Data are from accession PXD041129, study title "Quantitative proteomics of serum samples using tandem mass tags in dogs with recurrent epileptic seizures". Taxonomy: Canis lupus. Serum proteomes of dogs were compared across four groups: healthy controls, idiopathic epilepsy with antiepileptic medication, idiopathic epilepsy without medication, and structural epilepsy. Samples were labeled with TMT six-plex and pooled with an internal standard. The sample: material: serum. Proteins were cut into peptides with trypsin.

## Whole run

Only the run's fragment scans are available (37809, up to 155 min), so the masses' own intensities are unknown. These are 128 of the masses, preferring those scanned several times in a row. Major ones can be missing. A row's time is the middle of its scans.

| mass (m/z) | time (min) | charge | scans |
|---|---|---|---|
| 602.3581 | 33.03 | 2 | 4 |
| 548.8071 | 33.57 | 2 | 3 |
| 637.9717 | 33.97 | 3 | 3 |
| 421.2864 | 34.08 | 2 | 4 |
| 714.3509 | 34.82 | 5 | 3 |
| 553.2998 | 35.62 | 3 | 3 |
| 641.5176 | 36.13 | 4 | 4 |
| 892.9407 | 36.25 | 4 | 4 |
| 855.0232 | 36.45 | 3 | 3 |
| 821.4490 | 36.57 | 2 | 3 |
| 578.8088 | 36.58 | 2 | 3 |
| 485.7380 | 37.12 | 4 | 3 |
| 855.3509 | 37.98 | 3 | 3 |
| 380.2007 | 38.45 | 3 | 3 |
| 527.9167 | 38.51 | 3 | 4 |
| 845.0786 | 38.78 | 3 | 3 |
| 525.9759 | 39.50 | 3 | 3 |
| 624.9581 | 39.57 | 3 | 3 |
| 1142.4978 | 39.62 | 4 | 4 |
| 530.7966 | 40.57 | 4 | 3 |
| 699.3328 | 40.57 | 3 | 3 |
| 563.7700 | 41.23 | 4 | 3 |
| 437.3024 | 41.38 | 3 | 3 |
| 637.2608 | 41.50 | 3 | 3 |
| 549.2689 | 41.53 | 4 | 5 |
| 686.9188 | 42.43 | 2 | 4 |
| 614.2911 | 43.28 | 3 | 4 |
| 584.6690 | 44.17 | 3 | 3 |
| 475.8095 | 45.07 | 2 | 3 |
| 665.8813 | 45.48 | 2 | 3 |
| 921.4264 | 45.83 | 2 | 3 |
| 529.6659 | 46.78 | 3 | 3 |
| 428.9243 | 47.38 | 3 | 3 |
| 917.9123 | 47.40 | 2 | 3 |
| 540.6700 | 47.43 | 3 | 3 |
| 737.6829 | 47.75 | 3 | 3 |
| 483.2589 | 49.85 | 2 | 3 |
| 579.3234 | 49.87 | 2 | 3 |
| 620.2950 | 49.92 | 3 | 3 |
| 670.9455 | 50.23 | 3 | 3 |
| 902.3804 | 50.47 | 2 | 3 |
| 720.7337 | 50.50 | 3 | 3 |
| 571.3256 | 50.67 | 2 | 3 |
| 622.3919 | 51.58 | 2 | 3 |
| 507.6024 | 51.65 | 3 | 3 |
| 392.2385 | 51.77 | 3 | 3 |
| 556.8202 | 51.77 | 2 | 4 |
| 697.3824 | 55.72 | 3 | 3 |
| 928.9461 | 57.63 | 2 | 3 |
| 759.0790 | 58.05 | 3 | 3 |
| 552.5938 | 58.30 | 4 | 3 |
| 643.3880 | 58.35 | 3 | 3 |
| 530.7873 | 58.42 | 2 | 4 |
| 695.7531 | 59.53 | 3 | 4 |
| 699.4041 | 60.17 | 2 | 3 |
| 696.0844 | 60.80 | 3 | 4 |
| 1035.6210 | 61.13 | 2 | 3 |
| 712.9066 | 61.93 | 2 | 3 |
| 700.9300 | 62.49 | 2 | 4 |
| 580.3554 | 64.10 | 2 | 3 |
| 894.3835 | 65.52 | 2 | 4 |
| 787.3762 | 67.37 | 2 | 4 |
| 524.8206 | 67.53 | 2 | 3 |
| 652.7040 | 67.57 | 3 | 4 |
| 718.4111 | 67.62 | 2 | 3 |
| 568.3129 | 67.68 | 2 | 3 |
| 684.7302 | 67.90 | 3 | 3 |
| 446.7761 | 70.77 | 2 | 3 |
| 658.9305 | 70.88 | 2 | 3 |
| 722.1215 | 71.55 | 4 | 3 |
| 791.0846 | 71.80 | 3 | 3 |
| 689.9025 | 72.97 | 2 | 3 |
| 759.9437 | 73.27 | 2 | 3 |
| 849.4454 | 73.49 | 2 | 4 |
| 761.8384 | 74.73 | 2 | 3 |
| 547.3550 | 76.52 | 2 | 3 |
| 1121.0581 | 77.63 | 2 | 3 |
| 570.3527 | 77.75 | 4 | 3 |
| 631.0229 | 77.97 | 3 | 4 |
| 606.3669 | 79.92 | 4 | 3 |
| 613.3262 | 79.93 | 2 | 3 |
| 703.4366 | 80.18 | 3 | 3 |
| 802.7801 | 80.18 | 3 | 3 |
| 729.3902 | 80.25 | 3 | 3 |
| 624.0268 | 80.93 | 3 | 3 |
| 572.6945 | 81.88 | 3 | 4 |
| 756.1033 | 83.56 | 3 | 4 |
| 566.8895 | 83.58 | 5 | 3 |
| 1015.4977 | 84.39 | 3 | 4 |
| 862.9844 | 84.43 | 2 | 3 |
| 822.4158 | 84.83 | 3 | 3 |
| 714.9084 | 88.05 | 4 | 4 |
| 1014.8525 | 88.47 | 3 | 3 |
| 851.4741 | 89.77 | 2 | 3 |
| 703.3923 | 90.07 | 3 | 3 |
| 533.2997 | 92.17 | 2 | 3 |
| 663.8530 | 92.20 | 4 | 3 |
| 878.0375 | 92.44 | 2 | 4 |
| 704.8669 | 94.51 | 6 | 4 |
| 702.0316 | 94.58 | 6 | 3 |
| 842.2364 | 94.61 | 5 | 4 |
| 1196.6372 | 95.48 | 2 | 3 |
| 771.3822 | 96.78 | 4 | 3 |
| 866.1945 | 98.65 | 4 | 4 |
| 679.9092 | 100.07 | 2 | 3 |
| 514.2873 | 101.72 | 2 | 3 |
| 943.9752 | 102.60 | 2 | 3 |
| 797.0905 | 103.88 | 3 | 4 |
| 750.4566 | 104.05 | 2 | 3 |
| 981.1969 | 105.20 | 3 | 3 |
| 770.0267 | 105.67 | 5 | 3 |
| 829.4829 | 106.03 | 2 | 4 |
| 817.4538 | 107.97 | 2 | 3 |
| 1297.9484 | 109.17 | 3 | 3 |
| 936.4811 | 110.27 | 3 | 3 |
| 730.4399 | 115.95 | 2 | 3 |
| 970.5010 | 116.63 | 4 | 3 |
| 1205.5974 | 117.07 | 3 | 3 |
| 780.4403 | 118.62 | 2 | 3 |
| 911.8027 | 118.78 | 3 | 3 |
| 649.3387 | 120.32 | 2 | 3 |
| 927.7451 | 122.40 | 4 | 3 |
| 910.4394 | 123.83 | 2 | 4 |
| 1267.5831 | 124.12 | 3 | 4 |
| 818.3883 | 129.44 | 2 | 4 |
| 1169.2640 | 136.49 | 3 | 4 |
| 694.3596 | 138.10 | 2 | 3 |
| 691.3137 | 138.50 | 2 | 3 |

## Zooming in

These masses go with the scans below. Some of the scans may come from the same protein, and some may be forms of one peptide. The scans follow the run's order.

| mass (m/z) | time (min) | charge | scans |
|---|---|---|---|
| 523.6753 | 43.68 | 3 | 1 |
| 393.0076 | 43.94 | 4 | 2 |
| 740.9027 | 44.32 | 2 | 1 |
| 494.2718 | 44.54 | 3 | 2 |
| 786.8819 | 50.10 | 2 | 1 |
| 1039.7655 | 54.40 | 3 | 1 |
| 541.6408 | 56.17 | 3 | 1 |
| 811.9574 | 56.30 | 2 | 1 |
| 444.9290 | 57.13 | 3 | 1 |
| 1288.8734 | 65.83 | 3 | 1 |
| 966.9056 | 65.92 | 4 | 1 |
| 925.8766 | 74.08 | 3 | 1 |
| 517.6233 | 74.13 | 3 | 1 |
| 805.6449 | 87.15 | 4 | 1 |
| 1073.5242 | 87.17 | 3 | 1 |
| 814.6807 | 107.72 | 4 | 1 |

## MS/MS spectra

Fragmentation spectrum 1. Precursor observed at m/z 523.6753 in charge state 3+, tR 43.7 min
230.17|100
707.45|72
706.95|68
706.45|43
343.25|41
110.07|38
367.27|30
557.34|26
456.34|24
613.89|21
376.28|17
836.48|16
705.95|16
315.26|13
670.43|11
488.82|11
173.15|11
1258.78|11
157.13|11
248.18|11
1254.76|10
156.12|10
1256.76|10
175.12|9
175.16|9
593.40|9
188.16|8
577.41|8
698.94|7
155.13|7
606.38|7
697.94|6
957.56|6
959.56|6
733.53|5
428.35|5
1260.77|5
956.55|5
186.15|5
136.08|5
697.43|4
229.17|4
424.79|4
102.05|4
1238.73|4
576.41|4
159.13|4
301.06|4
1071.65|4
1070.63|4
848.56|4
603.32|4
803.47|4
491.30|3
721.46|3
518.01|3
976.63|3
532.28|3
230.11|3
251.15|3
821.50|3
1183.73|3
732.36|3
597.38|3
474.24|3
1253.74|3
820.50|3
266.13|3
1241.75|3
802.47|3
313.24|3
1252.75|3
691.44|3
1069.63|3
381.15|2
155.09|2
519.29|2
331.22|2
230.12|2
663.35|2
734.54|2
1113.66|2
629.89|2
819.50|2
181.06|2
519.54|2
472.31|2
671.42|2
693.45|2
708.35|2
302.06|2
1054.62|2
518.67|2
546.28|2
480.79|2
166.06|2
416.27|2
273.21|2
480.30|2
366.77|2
Peak labels: {"376.28": "y1 +K(tmt)", "733.53": "y2 +K(tmt)", "367.27": "y2++", "848.56": "y3 +D", "424.79": "y3++", "976.63": "y4 +Q", "488.82": "y4++", "557.34": "y5++ +H", "613.89": "y6++ +I", "343.25": "b1 +(tmt)-L", "456.34": "b2 +I", "593.40": "b3 +H", "721.46": "b4 +Q", "836.48": "b5 +D", "597.38": "b6++ +K(tmt)", "416.27": "y3-NH3++", "480.30": "y4-NH3++", "315.26": "a1", "428.35": "a2", "518.01": "prec-NH3+++", "381.15": "HQD internal", "110.07": "H immonium", "230.17": "whole tag"}
Suggested sequence: (tmt)-LIHQDK(tmt)K(tmt)
Confidence: confident
Close rivals: none close

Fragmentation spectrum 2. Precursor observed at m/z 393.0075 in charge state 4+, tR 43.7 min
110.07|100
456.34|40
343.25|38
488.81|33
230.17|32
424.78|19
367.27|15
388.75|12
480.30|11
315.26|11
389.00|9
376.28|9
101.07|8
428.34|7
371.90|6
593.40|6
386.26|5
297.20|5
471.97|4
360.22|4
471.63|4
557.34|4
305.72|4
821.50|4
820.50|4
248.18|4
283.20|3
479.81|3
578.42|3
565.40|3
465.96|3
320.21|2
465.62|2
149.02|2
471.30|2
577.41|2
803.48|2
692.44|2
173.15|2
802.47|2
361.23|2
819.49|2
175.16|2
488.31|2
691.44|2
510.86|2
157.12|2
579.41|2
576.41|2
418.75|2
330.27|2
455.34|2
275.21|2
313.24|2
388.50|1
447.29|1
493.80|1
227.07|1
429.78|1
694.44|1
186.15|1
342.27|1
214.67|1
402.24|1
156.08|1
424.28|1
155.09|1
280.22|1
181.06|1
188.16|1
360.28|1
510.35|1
The same neutral mass as scan 1, in a different charge state and at about the same time. The peaks in common include scan 1's b1, b2, b3, y1, y2++, y3++, y4++ and y5++.
Peak labels: {"376.28": "y1 +K(tmt)", "367.27": "y2++ +K(tmt)", "424.78": "y3++ +D", "488.81": "y4++ +Q", "557.34": "y5++ +H", "371.90": "y5+++", "343.25": "b1 +(tmt)-L", "456.34": "b2 +I", "593.40": "b3 +H", "297.20": "b3++", "361.23": "b4++ +Q", "418.75": "b5++ +D", "479.81": "y4-H2O++", "480.30": "y4-NH3++", "315.26": "a1", "428.34": "a2", "565.40": "a3", "388.50": "prec-H2O++++", "388.75": "prec-NH3++++", "101.07": "Q immonium", "110.07": "H immonium", "230.17": "whole tag", "389.00": "prec-NH3++++ isotope"}
Suggested sequence: (tmt)-LIHQDK(tmt)K(tmt)
Confidence: confident
Close rivals: none close

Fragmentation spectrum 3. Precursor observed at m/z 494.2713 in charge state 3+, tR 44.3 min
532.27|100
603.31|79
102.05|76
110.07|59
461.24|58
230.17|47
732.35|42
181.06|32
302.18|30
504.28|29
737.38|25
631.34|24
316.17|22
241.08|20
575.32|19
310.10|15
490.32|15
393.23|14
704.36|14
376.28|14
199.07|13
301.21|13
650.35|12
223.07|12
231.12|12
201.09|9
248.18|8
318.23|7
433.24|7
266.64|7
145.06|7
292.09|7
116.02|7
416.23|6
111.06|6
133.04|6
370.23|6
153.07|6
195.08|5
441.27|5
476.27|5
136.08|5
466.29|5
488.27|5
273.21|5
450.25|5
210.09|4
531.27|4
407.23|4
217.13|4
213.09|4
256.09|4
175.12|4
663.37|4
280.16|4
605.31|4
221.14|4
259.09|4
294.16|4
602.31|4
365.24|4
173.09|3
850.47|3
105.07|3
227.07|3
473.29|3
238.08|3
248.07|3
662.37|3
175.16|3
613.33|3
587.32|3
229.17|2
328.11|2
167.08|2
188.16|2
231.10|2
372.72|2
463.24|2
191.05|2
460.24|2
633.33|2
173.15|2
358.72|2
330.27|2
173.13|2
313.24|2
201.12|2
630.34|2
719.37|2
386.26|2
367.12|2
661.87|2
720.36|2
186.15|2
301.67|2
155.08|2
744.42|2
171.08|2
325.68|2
Peak labels: {"376.28": "y1 +K(tmt)", "490.32": "y2 +N", "650.35": "y3 +C(cam)", "325.68": "y3++", "737.38": "y4 +S", "850.47": "y5 +L", "393.23": "b1 +(tmt)-Y", "631.34": "b3 +TH", "316.17": "b3++", "744.42": "b4 +L", "372.72": "b4++", "416.23": "b5++ +S", "473.29": "y2-NH3", "719.37": "y4-H2O", "476.27": "b2-H2O", "613.33": "b3-H2O", "407.23": "b5-H2O++", "365.24": "a1", "466.29": "a2", "488.27": "prec-H2O+++", "110.07": "H immonium", "133.04": "C(cam) immonium", "136.08": "Y immonium", "230.17": "whole tag"}
Suggested sequence: (tmt)-YTHLSC(cam)NK(tmt)
Confidence: confident
Close rivals: none close

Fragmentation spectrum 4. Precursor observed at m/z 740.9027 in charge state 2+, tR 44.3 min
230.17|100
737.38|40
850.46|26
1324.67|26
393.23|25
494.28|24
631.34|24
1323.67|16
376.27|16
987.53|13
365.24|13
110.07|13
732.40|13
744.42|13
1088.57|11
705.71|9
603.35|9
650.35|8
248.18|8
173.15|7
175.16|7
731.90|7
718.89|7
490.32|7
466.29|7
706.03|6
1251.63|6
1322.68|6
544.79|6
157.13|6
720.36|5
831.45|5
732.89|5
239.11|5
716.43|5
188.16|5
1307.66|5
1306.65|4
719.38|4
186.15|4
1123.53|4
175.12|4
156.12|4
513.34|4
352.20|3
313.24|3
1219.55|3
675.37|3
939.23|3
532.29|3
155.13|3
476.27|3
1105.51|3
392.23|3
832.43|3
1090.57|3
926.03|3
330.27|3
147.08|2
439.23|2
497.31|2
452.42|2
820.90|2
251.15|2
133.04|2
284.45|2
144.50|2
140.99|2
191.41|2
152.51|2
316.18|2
Same neutral mass as scan 3, at another charge and at about the same time. The peaks in common include scan 3's b1, b3, b4, y1, y2, y3, y4 and y5.
Peak labels: {"376.27": "y1 +K(tmt)", "490.32": "y2 +N", "650.35": "y3 +C(cam)", "737.38": "y4 +S", "850.46": "y5 +L", "987.53": "y6 +H", "1088.57": "y7 +T", "544.79": "y7++", "393.23": "b1 +(tmt)-Y", "494.28": "b2 +T", "631.34": "b3 +H", "744.42": "b4 +L", "831.45": "b5 +S", "1105.51": "b7 +C(cam)N", "719.38": "y4-H2O", "720.36": "y4-NH3", "476.27": "b2-H2O", "365.24": "a1", "466.29": "a2", "603.35": "a3", "716.43": "a4", "731.90": "prec-H2O++", "732.40": "prec-NH3++", "239.11": "TH internal", "251.15": "HL internal", "352.20": "THL internal", "110.07": "H immonium", "133.04": "C(cam) immonium", "230.17": "whole tag"}
Suggested sequence: (tmt)-YTHLSC(cam)NK(tmt)
Confidence: confident
Close rivals: none close

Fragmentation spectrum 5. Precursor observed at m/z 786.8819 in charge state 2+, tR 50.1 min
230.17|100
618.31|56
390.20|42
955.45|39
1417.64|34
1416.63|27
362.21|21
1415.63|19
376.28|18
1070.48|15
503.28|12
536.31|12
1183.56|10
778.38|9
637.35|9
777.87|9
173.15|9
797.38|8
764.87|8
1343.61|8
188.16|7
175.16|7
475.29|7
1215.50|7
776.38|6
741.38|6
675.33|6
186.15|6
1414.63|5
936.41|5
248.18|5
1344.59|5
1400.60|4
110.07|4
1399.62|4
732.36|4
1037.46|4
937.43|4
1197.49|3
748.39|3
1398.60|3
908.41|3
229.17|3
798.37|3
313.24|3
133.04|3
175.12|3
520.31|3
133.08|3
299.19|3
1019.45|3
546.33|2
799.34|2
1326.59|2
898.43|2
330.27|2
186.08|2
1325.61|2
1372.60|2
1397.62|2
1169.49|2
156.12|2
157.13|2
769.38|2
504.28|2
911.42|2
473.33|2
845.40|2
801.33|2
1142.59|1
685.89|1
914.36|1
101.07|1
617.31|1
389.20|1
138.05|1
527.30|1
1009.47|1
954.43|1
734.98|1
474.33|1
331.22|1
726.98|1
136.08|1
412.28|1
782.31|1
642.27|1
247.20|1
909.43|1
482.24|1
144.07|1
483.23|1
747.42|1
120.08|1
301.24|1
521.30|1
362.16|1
Peak labels: {"376.28": "y1 +K(tmt)", "536.31": "y2 +C(cam)", "637.35": "y3 +T", "797.38": "y4 +C(cam)", "898.43": "y5 +T", "955.45": "y6 +G", "1070.48": "y7 +D", "1183.56": "y8 +I", "390.20": "b1 +(tmt)-C(cam)", "503.28": "b2 +I", "618.31": "b3 +D", "675.33": "b4 +G", "776.38": "b5 +T", "936.41": "b6 +C(cam)", "1037.46": "b7 +T", "1197.49": "b8 +C(cam)", "1019.45": "b7-H2O", "362.21": "a1", "475.29": "a2", "748.39": "a5", "908.41": "a6", "1009.47": "a7", "1169.49": "a8", "777.87": "prec-H2O++", "133.04": "C(cam) immonium", "230.17": "whole tag", "778.38": "prec-H2O++ isotope"}
Suggested sequence: (tmt)-C(cam)IDGTC(cam)TC(cam)K(tmt)
Confidence: confident
Close rivals: none close

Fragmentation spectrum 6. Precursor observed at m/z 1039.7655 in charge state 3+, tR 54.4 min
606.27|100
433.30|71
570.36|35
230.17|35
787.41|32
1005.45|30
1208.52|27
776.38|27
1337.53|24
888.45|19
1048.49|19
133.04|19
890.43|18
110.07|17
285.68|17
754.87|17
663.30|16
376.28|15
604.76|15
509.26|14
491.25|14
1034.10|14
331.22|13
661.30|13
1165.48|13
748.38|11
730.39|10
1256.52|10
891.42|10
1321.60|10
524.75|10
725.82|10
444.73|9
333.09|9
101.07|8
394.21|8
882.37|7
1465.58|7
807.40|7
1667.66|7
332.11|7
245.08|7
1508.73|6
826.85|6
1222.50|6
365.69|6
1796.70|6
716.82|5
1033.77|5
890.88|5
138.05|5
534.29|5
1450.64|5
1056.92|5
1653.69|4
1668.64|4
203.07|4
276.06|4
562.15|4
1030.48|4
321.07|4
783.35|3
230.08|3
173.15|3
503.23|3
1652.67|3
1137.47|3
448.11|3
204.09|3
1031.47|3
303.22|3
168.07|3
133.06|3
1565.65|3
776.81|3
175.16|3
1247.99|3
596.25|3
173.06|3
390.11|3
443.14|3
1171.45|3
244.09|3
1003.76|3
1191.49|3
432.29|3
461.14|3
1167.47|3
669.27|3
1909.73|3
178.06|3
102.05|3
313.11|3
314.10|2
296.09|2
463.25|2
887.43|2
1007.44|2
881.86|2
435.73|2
Peak labels: {"376.28": "y1 +K(tmt)", "433.30": "y2 +G", "570.36": "y3 +H", "285.68": "y3++", "730.39": "y4 +C(cam)", "365.69": "y4++", "787.41": "y5 +G", "394.21": "y5++", "888.45": "y6 +T", "444.73": "y6++", "1048.49": "y7 +C(cam)", "524.75": "y7++", "1208.52": "y8 +C(cam)", "604.76": "y8++", "1321.60": "y9 +L", "661.30": "y9++", "1450.64": "y10 +E", "725.82": "y10++", "826.85": "y12++ +SD", "890.88": "y13++ +Q", "1056.92": "y16++ +C(cam)GD", "1171.45": "y18++ +ND", "1256.52": "y20++ +GI", "331.22": "b1 +(tmt)-T", "491.25": "b2 +C(cam)", "606.27": "b3 +N(deam)", "663.30": "b4 +G", "776.38": "b5 +I", "890.43": "b6 +N", "1005.45": "b7 +D", "1165.48": "b8 +C(cam)", "1222.50": "b9 +G", "1337.53": "b10 +D", "1465.58": "b11 +Q", "1667.66": "b13 +SD", "1796.70": "b14 +E", "435.73": "y6-H2O++", "1030.48": "y7-H2O", "1031.47": "y7-NH3", "1191.49": "y8-NH3", "596.25": "y8-NH3++", "716.82": "y10-H2O++", "882.37": "y13-NH3++", "1247.99": "y20-NH3++", "303.22": "a1", "463.25": "a2", "748.38": "a5", "1034.10": "prec-NH3+++", "173.06": "N(deam)G internal", "203.07": "SD internal", "230.08": "ND internal", "244.09": "DQ internal", "245.08": "DE internal", "276.06": "C(cam)N(deam) internal", "314.10": "SDE-H2O internal", "321.07": "C(cam)C(cam) internal", "332.11": "SDE internal", "333.09": "C(cam)N(deam)G internal", "390.11": "NDC(cam) internal", "448.11": "DC(cam)GD internal", "461.14": "C(cam)GDQ internal", "101.07": "Q immonium", "102.05": "E immonium", "110.07": "H immonium", "133.04": "C(cam) immonium", "230.17": "whole tag"}
Suggested sequence: (tmt)-TC(cam)N(deam)GINDC(cam)GDQSDELC(cam)C(cam)TGC(cam)HGK(tmt)
Confidence: confident
Close rivals: none close

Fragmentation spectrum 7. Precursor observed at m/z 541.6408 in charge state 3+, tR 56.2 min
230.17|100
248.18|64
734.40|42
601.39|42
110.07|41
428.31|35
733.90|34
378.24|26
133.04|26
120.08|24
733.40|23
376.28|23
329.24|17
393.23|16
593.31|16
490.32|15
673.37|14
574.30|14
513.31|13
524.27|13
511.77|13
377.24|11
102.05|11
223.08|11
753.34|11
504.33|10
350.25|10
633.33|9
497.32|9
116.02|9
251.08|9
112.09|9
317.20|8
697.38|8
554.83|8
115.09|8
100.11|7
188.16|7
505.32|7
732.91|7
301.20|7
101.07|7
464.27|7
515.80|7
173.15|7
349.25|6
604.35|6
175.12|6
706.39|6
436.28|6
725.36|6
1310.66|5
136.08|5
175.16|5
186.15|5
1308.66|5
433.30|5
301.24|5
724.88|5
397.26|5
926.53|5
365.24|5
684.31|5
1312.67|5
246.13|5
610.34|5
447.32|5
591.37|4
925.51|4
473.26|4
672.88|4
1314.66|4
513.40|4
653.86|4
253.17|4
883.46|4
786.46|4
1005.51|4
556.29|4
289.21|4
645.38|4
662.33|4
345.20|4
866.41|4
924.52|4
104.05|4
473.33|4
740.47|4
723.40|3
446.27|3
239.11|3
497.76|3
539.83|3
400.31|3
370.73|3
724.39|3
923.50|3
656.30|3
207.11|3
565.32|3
Peak labels: {"376.28": "y1 +K(tmt)", "447.32": "y2 +A", "504.33": "y3 +G", "601.39": "y4 +P", "301.20": "y4++", "515.80": "y7++ +C(cam)LR", "653.86": "y9++ +FE", "317.20": "b1 +(tmt)-S", "464.27": "b2 +F", "593.31": "b3 +E", "753.34": "b4 +C(cam)", "866.41": "b5 +L", "511.77": "b6++ +R", "740.47": "y5-NH3", "370.73": "y5-NH3++", "446.27": "b2-H2O", "1005.51": "b6-NH3", "289.21": "a1", "436.28": "a2", "565.32": "a3", "102.05": "E immonium", "112.09": "R-NH3 immonium", "120.08": "F immonium", "133.04": "C(cam) immonium", "230.17": "whole tag"}
Suggested sequence: (tmt)-SFEC(cam)LRPGAK(tmt)
Confidence: confident
Close rivals: none close

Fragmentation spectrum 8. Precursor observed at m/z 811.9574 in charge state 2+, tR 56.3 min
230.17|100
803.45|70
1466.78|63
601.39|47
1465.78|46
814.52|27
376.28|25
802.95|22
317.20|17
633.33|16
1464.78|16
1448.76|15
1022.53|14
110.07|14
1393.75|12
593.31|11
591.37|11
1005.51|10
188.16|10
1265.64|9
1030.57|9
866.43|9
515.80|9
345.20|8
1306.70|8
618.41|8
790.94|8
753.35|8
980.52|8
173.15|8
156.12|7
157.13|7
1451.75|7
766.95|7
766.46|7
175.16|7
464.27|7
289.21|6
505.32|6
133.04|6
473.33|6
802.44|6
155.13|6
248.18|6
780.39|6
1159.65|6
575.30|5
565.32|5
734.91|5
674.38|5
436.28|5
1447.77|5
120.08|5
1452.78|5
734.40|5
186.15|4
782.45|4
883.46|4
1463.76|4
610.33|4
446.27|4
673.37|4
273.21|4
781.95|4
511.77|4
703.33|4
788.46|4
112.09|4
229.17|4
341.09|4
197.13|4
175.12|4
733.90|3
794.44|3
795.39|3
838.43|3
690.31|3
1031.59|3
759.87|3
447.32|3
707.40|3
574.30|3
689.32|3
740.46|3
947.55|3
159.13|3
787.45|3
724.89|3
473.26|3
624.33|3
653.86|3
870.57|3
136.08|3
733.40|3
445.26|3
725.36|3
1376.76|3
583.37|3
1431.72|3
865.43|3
The same neutral mass as scan 7, in a different charge state and at about the same time. The peaks in common include that scan's b4, b5, b6++, y1, y2, y4, y7++ and y9++.
Peak labels: {"376.28": "y1 +K(tmt)", "447.32": "y2 +A", "601.39": "y4 +PG", "870.57": "y6 +LR", "515.80": "y7++ +C(cam)", "1159.65": "y8 +E", "1306.70": "y9 +F", "653.86": "y9++", "317.20": "b1 +(tmt)-S", "464.27": "b2 +F", "593.31": "b3 +E", "753.35": "b4 +C(cam)", "866.43": "b5 +L", "1022.53": "b6 +R", "511.77": "b6++", "624.33": "b9++ +PGA", "583.37": "y4-H2O", "740.46": "y5-NH3", "446.27": "b2-H2O", "575.30": "b3-H2O", "1005.51": "b6-NH3", "289.21": "a1", "436.28": "a2", "565.32": "a3", "838.43": "a5", "802.95": "prec-H2O++", "803.45": "prec-NH3++", "112.09": "R-NH3 immonium", "120.08": "F immonium", "133.04": "C(cam) immonium", "230.17": "whole tag"}
Suggested sequence: (tmt)-SFEC(cam)LRPGAK(tmt)
Confidence: confident
Close rivals: none close

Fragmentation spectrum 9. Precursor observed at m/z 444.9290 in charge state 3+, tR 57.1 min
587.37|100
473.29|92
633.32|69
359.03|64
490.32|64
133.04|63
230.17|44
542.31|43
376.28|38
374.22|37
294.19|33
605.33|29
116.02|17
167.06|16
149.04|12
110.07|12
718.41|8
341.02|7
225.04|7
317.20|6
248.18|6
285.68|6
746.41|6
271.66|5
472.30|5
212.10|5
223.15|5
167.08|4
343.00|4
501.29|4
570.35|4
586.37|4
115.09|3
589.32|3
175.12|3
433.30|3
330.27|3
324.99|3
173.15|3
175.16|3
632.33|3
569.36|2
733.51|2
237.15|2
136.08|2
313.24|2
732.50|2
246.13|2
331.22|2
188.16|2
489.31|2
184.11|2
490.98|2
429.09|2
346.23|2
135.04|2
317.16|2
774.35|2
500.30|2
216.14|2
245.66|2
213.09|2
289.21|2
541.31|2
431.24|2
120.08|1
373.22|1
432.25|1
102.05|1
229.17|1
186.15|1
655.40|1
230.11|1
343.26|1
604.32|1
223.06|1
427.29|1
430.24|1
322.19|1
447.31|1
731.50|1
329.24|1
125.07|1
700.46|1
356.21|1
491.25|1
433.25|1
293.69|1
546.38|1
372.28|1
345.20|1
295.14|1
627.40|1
Peak labels: {"376.28": "y1 +K(tmt)", "490.32": "y2 +N", "245.66": "y2++", "587.37": "y3 +P", "294.19": "y3++", "700.46": "y4 +I", "317.20": "b1 +(tmt)-S", "374.22": "b2 +G", "473.29": "b3 +V", "633.32": "b4 +C(cam)", "746.41": "b5 +I", "237.15": "y2-NH3++", "569.36": "y3-H2O", "570.35": "y3-NH3", "285.68": "y3-NH3++", "356.21": "b2-H2O", "289.21": "a1", "346.23": "a2", "605.33": "a4", "718.41": "a5", "184.11": "PN-CO internal", "212.10": "PN internal", "133.04": "C(cam) immonium", "230.17": "whole tag"}
Suggested sequence: (tmt)-SGVC(cam)IPNK(tmt)
Confidence: confident
Close rivals: none close

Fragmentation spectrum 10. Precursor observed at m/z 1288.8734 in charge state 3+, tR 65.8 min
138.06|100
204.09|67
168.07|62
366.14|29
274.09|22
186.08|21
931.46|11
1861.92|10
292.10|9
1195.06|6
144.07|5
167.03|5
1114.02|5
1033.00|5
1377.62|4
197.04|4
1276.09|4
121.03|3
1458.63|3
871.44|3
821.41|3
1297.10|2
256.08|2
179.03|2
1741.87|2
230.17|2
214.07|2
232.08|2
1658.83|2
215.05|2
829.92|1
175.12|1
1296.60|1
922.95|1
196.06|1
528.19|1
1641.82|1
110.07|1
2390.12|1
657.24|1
Peak labels: none
Suggested sequence: none found

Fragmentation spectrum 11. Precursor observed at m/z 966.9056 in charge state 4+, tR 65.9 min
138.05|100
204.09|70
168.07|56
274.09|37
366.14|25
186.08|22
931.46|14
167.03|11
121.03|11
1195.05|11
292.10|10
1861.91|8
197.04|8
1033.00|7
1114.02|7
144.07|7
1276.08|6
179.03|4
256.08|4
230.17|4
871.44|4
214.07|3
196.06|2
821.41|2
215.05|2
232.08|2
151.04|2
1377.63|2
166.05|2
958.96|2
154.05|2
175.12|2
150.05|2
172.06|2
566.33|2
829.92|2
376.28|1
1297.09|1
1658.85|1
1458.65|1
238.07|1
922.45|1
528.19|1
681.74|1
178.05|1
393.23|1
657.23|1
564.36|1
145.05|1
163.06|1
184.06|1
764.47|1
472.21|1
Peak labels: {"175.12": "y1 +R", "472.21": "y3 +HC(cam)", "138.05": "HexNAc fragment", "144.07": "HexNAc fragment", "168.07": "HexNAc-2H2O", "186.08": "HexNAc-H2O", "204.09": "HexNAc", "274.09": "NeuAc-H2O", "292.10": "NeuAc", "366.14": "HexHexNAc", "528.19": "Hex2HexNAc", "657.23": "HexHexNAcNeuAc", "829.92": "Y0++", "931.46": "Y1++", "1033.00": "Y2++", "1114.02": "Y3++", "1195.05": "Y4++", "1276.08": "Y5++", "1658.85": "Y0", "1861.91": "Y1", "230.17": "whole tag"}
Suggested sequence: (tmt)-N(HexNAc4Hex5NeuAc2)LTEC(cam)LQVHC(cam)R with an M+1 precursor
Confidence: fairly confident
Close rivals: none close

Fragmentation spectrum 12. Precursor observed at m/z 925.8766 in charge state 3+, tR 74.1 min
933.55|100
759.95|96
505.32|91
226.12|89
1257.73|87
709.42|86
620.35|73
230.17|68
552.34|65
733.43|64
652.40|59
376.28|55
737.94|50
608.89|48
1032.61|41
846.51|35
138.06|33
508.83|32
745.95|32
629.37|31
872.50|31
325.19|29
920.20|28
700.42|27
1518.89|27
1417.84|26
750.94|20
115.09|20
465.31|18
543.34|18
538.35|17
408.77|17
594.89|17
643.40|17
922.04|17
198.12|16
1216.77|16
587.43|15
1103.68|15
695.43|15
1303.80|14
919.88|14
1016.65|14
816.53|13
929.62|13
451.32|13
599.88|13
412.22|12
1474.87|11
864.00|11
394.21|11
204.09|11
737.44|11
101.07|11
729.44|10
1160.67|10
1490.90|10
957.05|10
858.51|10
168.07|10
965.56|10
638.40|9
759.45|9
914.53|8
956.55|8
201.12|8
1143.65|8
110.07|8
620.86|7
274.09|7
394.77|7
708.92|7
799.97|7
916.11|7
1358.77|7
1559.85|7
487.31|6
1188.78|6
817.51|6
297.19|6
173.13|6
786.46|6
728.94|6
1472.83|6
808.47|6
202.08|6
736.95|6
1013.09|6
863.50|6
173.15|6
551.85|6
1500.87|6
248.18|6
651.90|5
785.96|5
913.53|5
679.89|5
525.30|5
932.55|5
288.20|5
Peak labels: {"376.28": "y1 +K(tmt)", "505.32": "y2 +E", "620.35": "y3 +D", "733.43": "y4 +L", "846.51": "y5 +L", "933.55": "y6 +S", "1032.61": "y7 +V", "1160.67": "y8 +Q", "1257.73": "y9 +P", "629.37": "y9++", "1358.77": "y10 +T", "679.89": "y10++", "1472.83": "y11 +N", "1559.85": "y12 +S", "587.43": "b1 +(tmt)-K(tmt)", "816.53": "b3 +TQ", "408.77": "b3++", "929.62": "b4 +L", "465.31": "b4++", "1016.65": "b5 +S", "508.83": "b5++", "1103.68": "b6 +S", "552.34": "b6++", "1216.77": "b7 +L", "608.89": "b7++", "1303.80": "b8 +S", "652.40": "b8++", "1417.84": "b9 +N", "709.42": "b9++", "1518.89": "b10 +T", "759.95": "b10++", "808.47": "b11++ +P", "872.50": "b12++ +Q", "922.04": "b13++ +V", "965.56": "b14++ +S", "487.31": "y2-H2O", "1143.65": "y8-NH3", "620.86": "y9-NH3++", "543.34": "b6-H2O++", "599.88": "b7-H2O++", "643.40": "b8-H2O++", "700.42": "b9-H2O++", "1500.87": "b10-H2O", "750.94": "b10-H2O++", "799.97": "b11-NH3++", "863.50": "b12-H2O++", "864.00": "b12-NH3++", "913.53": "b13-NH3++", "956.55": "b14-H2O++", "957.05": "b14-NH3++", "1013.09": "b15-H2O++", "1188.78": "a7", "1490.90": "a10", "919.88": "prec-H2O+++", "920.20": "prec-NH3+++", "173.13": "LS-CO internal", "198.12": "PQ-CO internal", "201.12": "LS internal", "202.08": "SN internal", "226.12": "PQ internal", "325.19": "PQV internal", "412.22": "PQVS internal", "525.30": "PQVSL internal", "101.07": "Q immonium", "230.17": "whole tag"}
Suggested sequence: (tmt)-K(tmt)TQLSSLSNTPQVSLLDEK(tmt)
Confidence: confident
Close rivals: none close

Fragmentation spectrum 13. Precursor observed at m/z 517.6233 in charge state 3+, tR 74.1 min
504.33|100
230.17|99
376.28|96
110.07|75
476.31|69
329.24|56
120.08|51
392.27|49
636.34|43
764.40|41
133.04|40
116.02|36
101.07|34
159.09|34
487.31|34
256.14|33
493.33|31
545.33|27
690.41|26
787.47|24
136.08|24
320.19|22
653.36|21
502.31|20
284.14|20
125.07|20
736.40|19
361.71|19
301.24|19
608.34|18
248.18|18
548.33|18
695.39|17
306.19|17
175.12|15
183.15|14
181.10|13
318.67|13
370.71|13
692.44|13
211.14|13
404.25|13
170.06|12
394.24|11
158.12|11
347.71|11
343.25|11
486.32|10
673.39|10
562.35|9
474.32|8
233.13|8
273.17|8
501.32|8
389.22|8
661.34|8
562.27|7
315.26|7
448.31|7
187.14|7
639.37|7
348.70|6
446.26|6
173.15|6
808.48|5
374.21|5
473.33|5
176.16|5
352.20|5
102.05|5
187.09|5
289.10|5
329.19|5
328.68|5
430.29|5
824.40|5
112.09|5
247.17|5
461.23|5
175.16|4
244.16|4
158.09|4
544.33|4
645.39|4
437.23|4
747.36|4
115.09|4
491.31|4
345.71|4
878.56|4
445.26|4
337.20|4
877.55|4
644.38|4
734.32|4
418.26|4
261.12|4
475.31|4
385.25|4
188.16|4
Peak labels: {"376.28": "y1 +K(tmt)", "504.33": "y2 +Q", "690.41": "y3 +W", "345.71": "y3++", "787.47": "y4 +P", "394.24": "y4++", "329.24": "b1 +(tmt)-V", "476.31": "b2 +F", "636.34": "b3 +C(cam)", "764.40": "b4 +Q", "486.32": "y2-H2O", "487.31": "y2-NH3", "244.16": "y2-NH3++", "673.39": "y3-NH3", "337.20": "y3-NH3++", "301.24": "a1", "448.31": "a2", "608.34": "a3", "736.40": "a4", "101.07": "Q immonium", "120.08": "F immonium", "133.04": "C(cam) immonium", "159.09": "W immonium", "230.17": "whole tag"}
Suggested sequence: (tmt)-VFC(cam)QPWQK(tmt)
Confidence: confident
Close rivals: none close

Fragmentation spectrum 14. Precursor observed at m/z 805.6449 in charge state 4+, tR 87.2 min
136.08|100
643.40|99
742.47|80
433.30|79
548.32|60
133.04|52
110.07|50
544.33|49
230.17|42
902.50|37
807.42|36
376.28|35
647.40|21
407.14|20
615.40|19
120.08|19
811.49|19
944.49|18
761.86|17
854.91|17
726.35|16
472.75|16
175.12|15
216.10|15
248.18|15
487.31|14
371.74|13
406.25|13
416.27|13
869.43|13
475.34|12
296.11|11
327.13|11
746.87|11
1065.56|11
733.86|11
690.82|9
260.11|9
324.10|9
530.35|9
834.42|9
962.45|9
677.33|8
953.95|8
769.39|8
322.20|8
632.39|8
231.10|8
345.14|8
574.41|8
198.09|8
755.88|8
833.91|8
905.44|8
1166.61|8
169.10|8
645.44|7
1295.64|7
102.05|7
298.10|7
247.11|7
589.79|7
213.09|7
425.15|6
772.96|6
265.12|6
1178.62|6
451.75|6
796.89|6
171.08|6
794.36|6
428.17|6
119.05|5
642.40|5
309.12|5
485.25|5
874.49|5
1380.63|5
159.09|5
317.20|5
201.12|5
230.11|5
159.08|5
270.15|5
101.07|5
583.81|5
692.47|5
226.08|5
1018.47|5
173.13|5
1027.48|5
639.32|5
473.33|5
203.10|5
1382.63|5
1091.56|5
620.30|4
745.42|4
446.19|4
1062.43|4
Peak labels: {"376.28": "y1 +K(tmt)", "433.30": "y2 +G", "548.32": "y3 +N(deam)", "647.40": "y4 +V", "807.42": "y5 +C(cam)", "944.49": "y6 +H", "472.75": "y6++", "1091.56": "y7 +F", "589.79": "y8++ +S", "690.82": "y10++ +SD", "726.35": "y11++ +A", "761.86": "y12++ +A", "854.91": "y14++ +VS", "905.44": "y15++ +T", "962.45": "y16++ +N", "317.20": "b1 +(tmt)-S", "416.27": "b2 +V", "487.31": "b3 +A", "544.33": "b4 +G", "643.40": "b5 +V", "742.47": "b6 +V", "902.50": "b7 +C(cam)", "1065.56": "b8 +Y", "1166.61": "b9 +T", "1295.64": "b10 +E", "953.95": "y16-NH3++", "1018.47": "y17-NH3++", "615.40": "a5", "159.08": "SA internal", "173.13": "TV-CO internal", "198.09": "NT-H2O internal", "201.12": "TV internal", "203.10": "TE-CO internal", "213.09": "TE-H2O internal", "216.10": "NT internal", "230.11": "SAA internal", "231.10": "TE internal", "247.11": "YT-H2O internal", "260.11": "VC(cam) internal", "265.12": "YT internal", "296.11": "C(cam)Y-CO internal", "298.10": "HC(cam) internal", "324.10": "C(cam)Y internal", "327.13": "TEN-H2O internal", "345.14": "TEN internal", "407.14": "C(cam)YT-H2O internal", "425.15": "C(cam)YT internal", "446.19": "TENT internal", "102.05": "E immonium", "110.07": "H immonium", "120.08": "F immonium", "133.04": "C(cam) immonium", "136.08": "Y immonium", "230.17": "whole tag"}
Suggested sequence: (tmt)-SVAGVVC(cam)YTENTVSAASDSFHC(cam)VN(deam)GK(tmt) with an M+1 precursor
Confidence: fairly confident
Close rivals: none close

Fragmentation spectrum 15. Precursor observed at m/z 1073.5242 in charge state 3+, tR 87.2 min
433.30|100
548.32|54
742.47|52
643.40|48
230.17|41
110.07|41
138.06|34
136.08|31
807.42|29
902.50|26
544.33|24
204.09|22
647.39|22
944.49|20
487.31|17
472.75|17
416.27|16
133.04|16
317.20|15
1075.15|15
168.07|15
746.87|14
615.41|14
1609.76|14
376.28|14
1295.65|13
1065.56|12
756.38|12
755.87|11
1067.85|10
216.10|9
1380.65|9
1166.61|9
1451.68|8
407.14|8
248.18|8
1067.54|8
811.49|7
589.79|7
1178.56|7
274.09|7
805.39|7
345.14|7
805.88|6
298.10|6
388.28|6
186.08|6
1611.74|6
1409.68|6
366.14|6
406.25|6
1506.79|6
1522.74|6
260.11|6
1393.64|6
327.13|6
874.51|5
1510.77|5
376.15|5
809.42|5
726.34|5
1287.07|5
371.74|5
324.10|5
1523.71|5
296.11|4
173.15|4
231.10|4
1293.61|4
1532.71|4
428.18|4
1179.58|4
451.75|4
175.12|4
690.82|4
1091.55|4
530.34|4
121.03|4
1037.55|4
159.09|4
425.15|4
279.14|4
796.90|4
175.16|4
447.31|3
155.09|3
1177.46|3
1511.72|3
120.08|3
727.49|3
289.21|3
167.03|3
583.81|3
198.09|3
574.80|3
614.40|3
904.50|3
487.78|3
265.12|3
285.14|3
Peak labels: {"376.28": "y1 +K(tmt)", "433.30": "y2 +G", "548.32": "y3 +N(deam)", "647.39": "y4 +V", "807.42": "y5 +C(cam)", "944.49": "y6 +H", "472.75": "y6++", "1091.55": "y7 +F", "589.79": "y8++ +S", "1293.61": "y9 +D", "1380.65": "y10 +S", "690.82": "y10++", "1451.68": "y11 +A", "726.34": "y11++", "1609.76": "y13 +SA", "317.20": "b1 +(tmt)-S", "416.27": "b2 +V", "487.31": "b3 +A", "544.33": "b4 +G", "643.40": "b5 +V", "742.47": "b6 +V", "902.50": "b7 +C(cam)", "1065.56": "b8 +Y", "1166.61": "b9 +T", "1295.65": "b10 +E", "1393.64": "b24++", "289.21": "a1", "388.28": "a2", "615.41": "a5", "874.51": "a7", "1067.85": "prec-NH3+++", "198.09": "NT-H2O internal", "216.10": "NT internal", "231.10": "TE internal", "260.11": "VC(cam) internal", "265.12": "YT internal", "285.14": "FH internal", "296.11": "C(cam)Y-CO internal", "298.10": "HC(cam) internal", "324.10": "C(cam)Y internal", "327.13": "TEN-H2O internal", "345.14": "TEN internal", "407.14": "C(cam)YT-H2O internal", "425.15": "C(cam)YT internal", "110.07": "H immonium", "120.08": "F immonium", "133.04": "C(cam) immonium", "136.08": "Y immonium", "230.17": "whole tag"}
Suggested sequence: (tmt)-SVAGVVC(cam)YTENTVSAASDSFHC(cam)VN(deam)GK(tmt)
Confidence: confident
Close rivals: none close

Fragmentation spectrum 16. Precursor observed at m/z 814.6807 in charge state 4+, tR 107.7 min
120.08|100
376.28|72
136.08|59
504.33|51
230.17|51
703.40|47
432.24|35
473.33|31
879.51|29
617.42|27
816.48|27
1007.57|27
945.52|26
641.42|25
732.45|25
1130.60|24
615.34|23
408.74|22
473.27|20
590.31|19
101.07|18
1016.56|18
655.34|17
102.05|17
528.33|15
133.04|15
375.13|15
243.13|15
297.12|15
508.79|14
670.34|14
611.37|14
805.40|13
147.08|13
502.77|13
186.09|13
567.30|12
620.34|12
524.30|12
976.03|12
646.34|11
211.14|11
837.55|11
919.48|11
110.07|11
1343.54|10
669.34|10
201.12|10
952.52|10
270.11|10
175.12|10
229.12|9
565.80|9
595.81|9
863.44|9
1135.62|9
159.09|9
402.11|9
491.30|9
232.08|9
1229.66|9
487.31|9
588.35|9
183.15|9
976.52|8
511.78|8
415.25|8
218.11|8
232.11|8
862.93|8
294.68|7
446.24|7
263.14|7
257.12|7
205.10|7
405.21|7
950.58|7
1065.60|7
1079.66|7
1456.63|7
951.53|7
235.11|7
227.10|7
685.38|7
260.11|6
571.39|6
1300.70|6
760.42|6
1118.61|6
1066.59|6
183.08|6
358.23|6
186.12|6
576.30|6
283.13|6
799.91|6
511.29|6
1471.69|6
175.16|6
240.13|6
Peak labels: {"376.28": "y1 +K(tmt)", "504.33": "y2 +Q", "617.42": "y3 +I", "732.45": "y4 +D", "879.51": "y5 +F", "1007.57": "y7 +GA", "1135.62": "y8 +Q", "590.31": "b3 +(tmt)-SWS", "703.40": "b4 +I", "816.48": "b5 +L", "945.52": "b6 +E", "1016.56": "b7 +A", "1130.60": "b8 +N", "1229.66": "b9 +V", "1300.70": "b10 +A", "487.31": "y2-NH3", "1118.61": "y8-NH3", "685.38": "b4-H2O", "257.12": "QGA internal", "375.13": "C(cam)VD internal", "446.24": "LGFQ internal", "101.07": "Q immonium", "102.05": "E immonium", "120.08": "F immonium", "133.04": "C(cam) immonium", "159.09": "W immonium", "230.17": "whole tag"}
Suggested sequence: (tmt)-SWSILEANVAC(cam)VDLGFQQGAFDIQK(tmt) with an M+1 precursor
Confidence: confident
Close rivals: none close

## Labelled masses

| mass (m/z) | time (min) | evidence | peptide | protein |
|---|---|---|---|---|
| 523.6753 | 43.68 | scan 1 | (tmt)-LIHQDK(tmt)K(tmt) | CFI |
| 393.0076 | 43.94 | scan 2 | (tmt)-LIHQDK(tmt)K(tmt) | CFI |
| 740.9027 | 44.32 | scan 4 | (tmt)-YTHLSC(cam)NK(tmt) | CFI |
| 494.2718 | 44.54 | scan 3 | (tmt)-YTHLSC(cam)NK(tmt) | CFI |
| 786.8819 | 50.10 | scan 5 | (tmt)-C(cam)IDGTC(cam)TC(cam)K(tmt) | CFI |
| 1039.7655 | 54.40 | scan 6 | (tmt)-TC(cam)N(deam)GINDC(cam)GDQSDELC(cam)C(cam)TGC(cam)HGK(tmt) | CFI |
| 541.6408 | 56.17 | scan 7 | (tmt)-SFEC(cam)LRPGAK(tmt) | CFI |
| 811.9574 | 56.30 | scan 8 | (tmt)-SFEC(cam)LRPGAK(tmt) | CFI |
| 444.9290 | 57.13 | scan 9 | (tmt)-SGVC(cam)IPNK(tmt) | CFI |
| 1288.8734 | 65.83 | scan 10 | unknown | - |
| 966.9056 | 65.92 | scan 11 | (tmt)-N(HexNAc4Hex5NeuAc2)LTEC(cam)LQVHC(cam)R with an M+1 precursor | CFI |
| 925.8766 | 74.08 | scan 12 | (tmt)-K(tmt)TQLSSLSNTPQVSLLDEK(tmt) | CFI |
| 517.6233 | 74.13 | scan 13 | (tmt)-VFC(cam)QPWQK(tmt) | CFI |
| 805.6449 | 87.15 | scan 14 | (tmt)-SVAGVVC(cam)YTENTVSAASDSFHC(cam)VN(deam)GK(tmt) with an M+1 precursor | CFI |
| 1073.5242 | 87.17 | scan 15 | (tmt)-SVAGVVC(cam)YTENTVSAASDSFHC(cam)VN(deam)GK(tmt) | CFI |
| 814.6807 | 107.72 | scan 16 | (tmt)-SWSILEANVAC(cam)VDLGFQQGAFDIQK(tmt) with an M+1 precursor | CFI |

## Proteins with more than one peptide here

- Scans 1, 2, 3, 4, 5, 6, 7, 8, 9, 11, 12, 13, 14, 15 and 16: 11 peptides of Complement factor I (CFI, A0A8I3Q318). These scans cover residues 31-49, 55-79, 107-116, 148-154, 161-185, 196-206, 224-249, 256-278 and 284-291 of its 599 residues.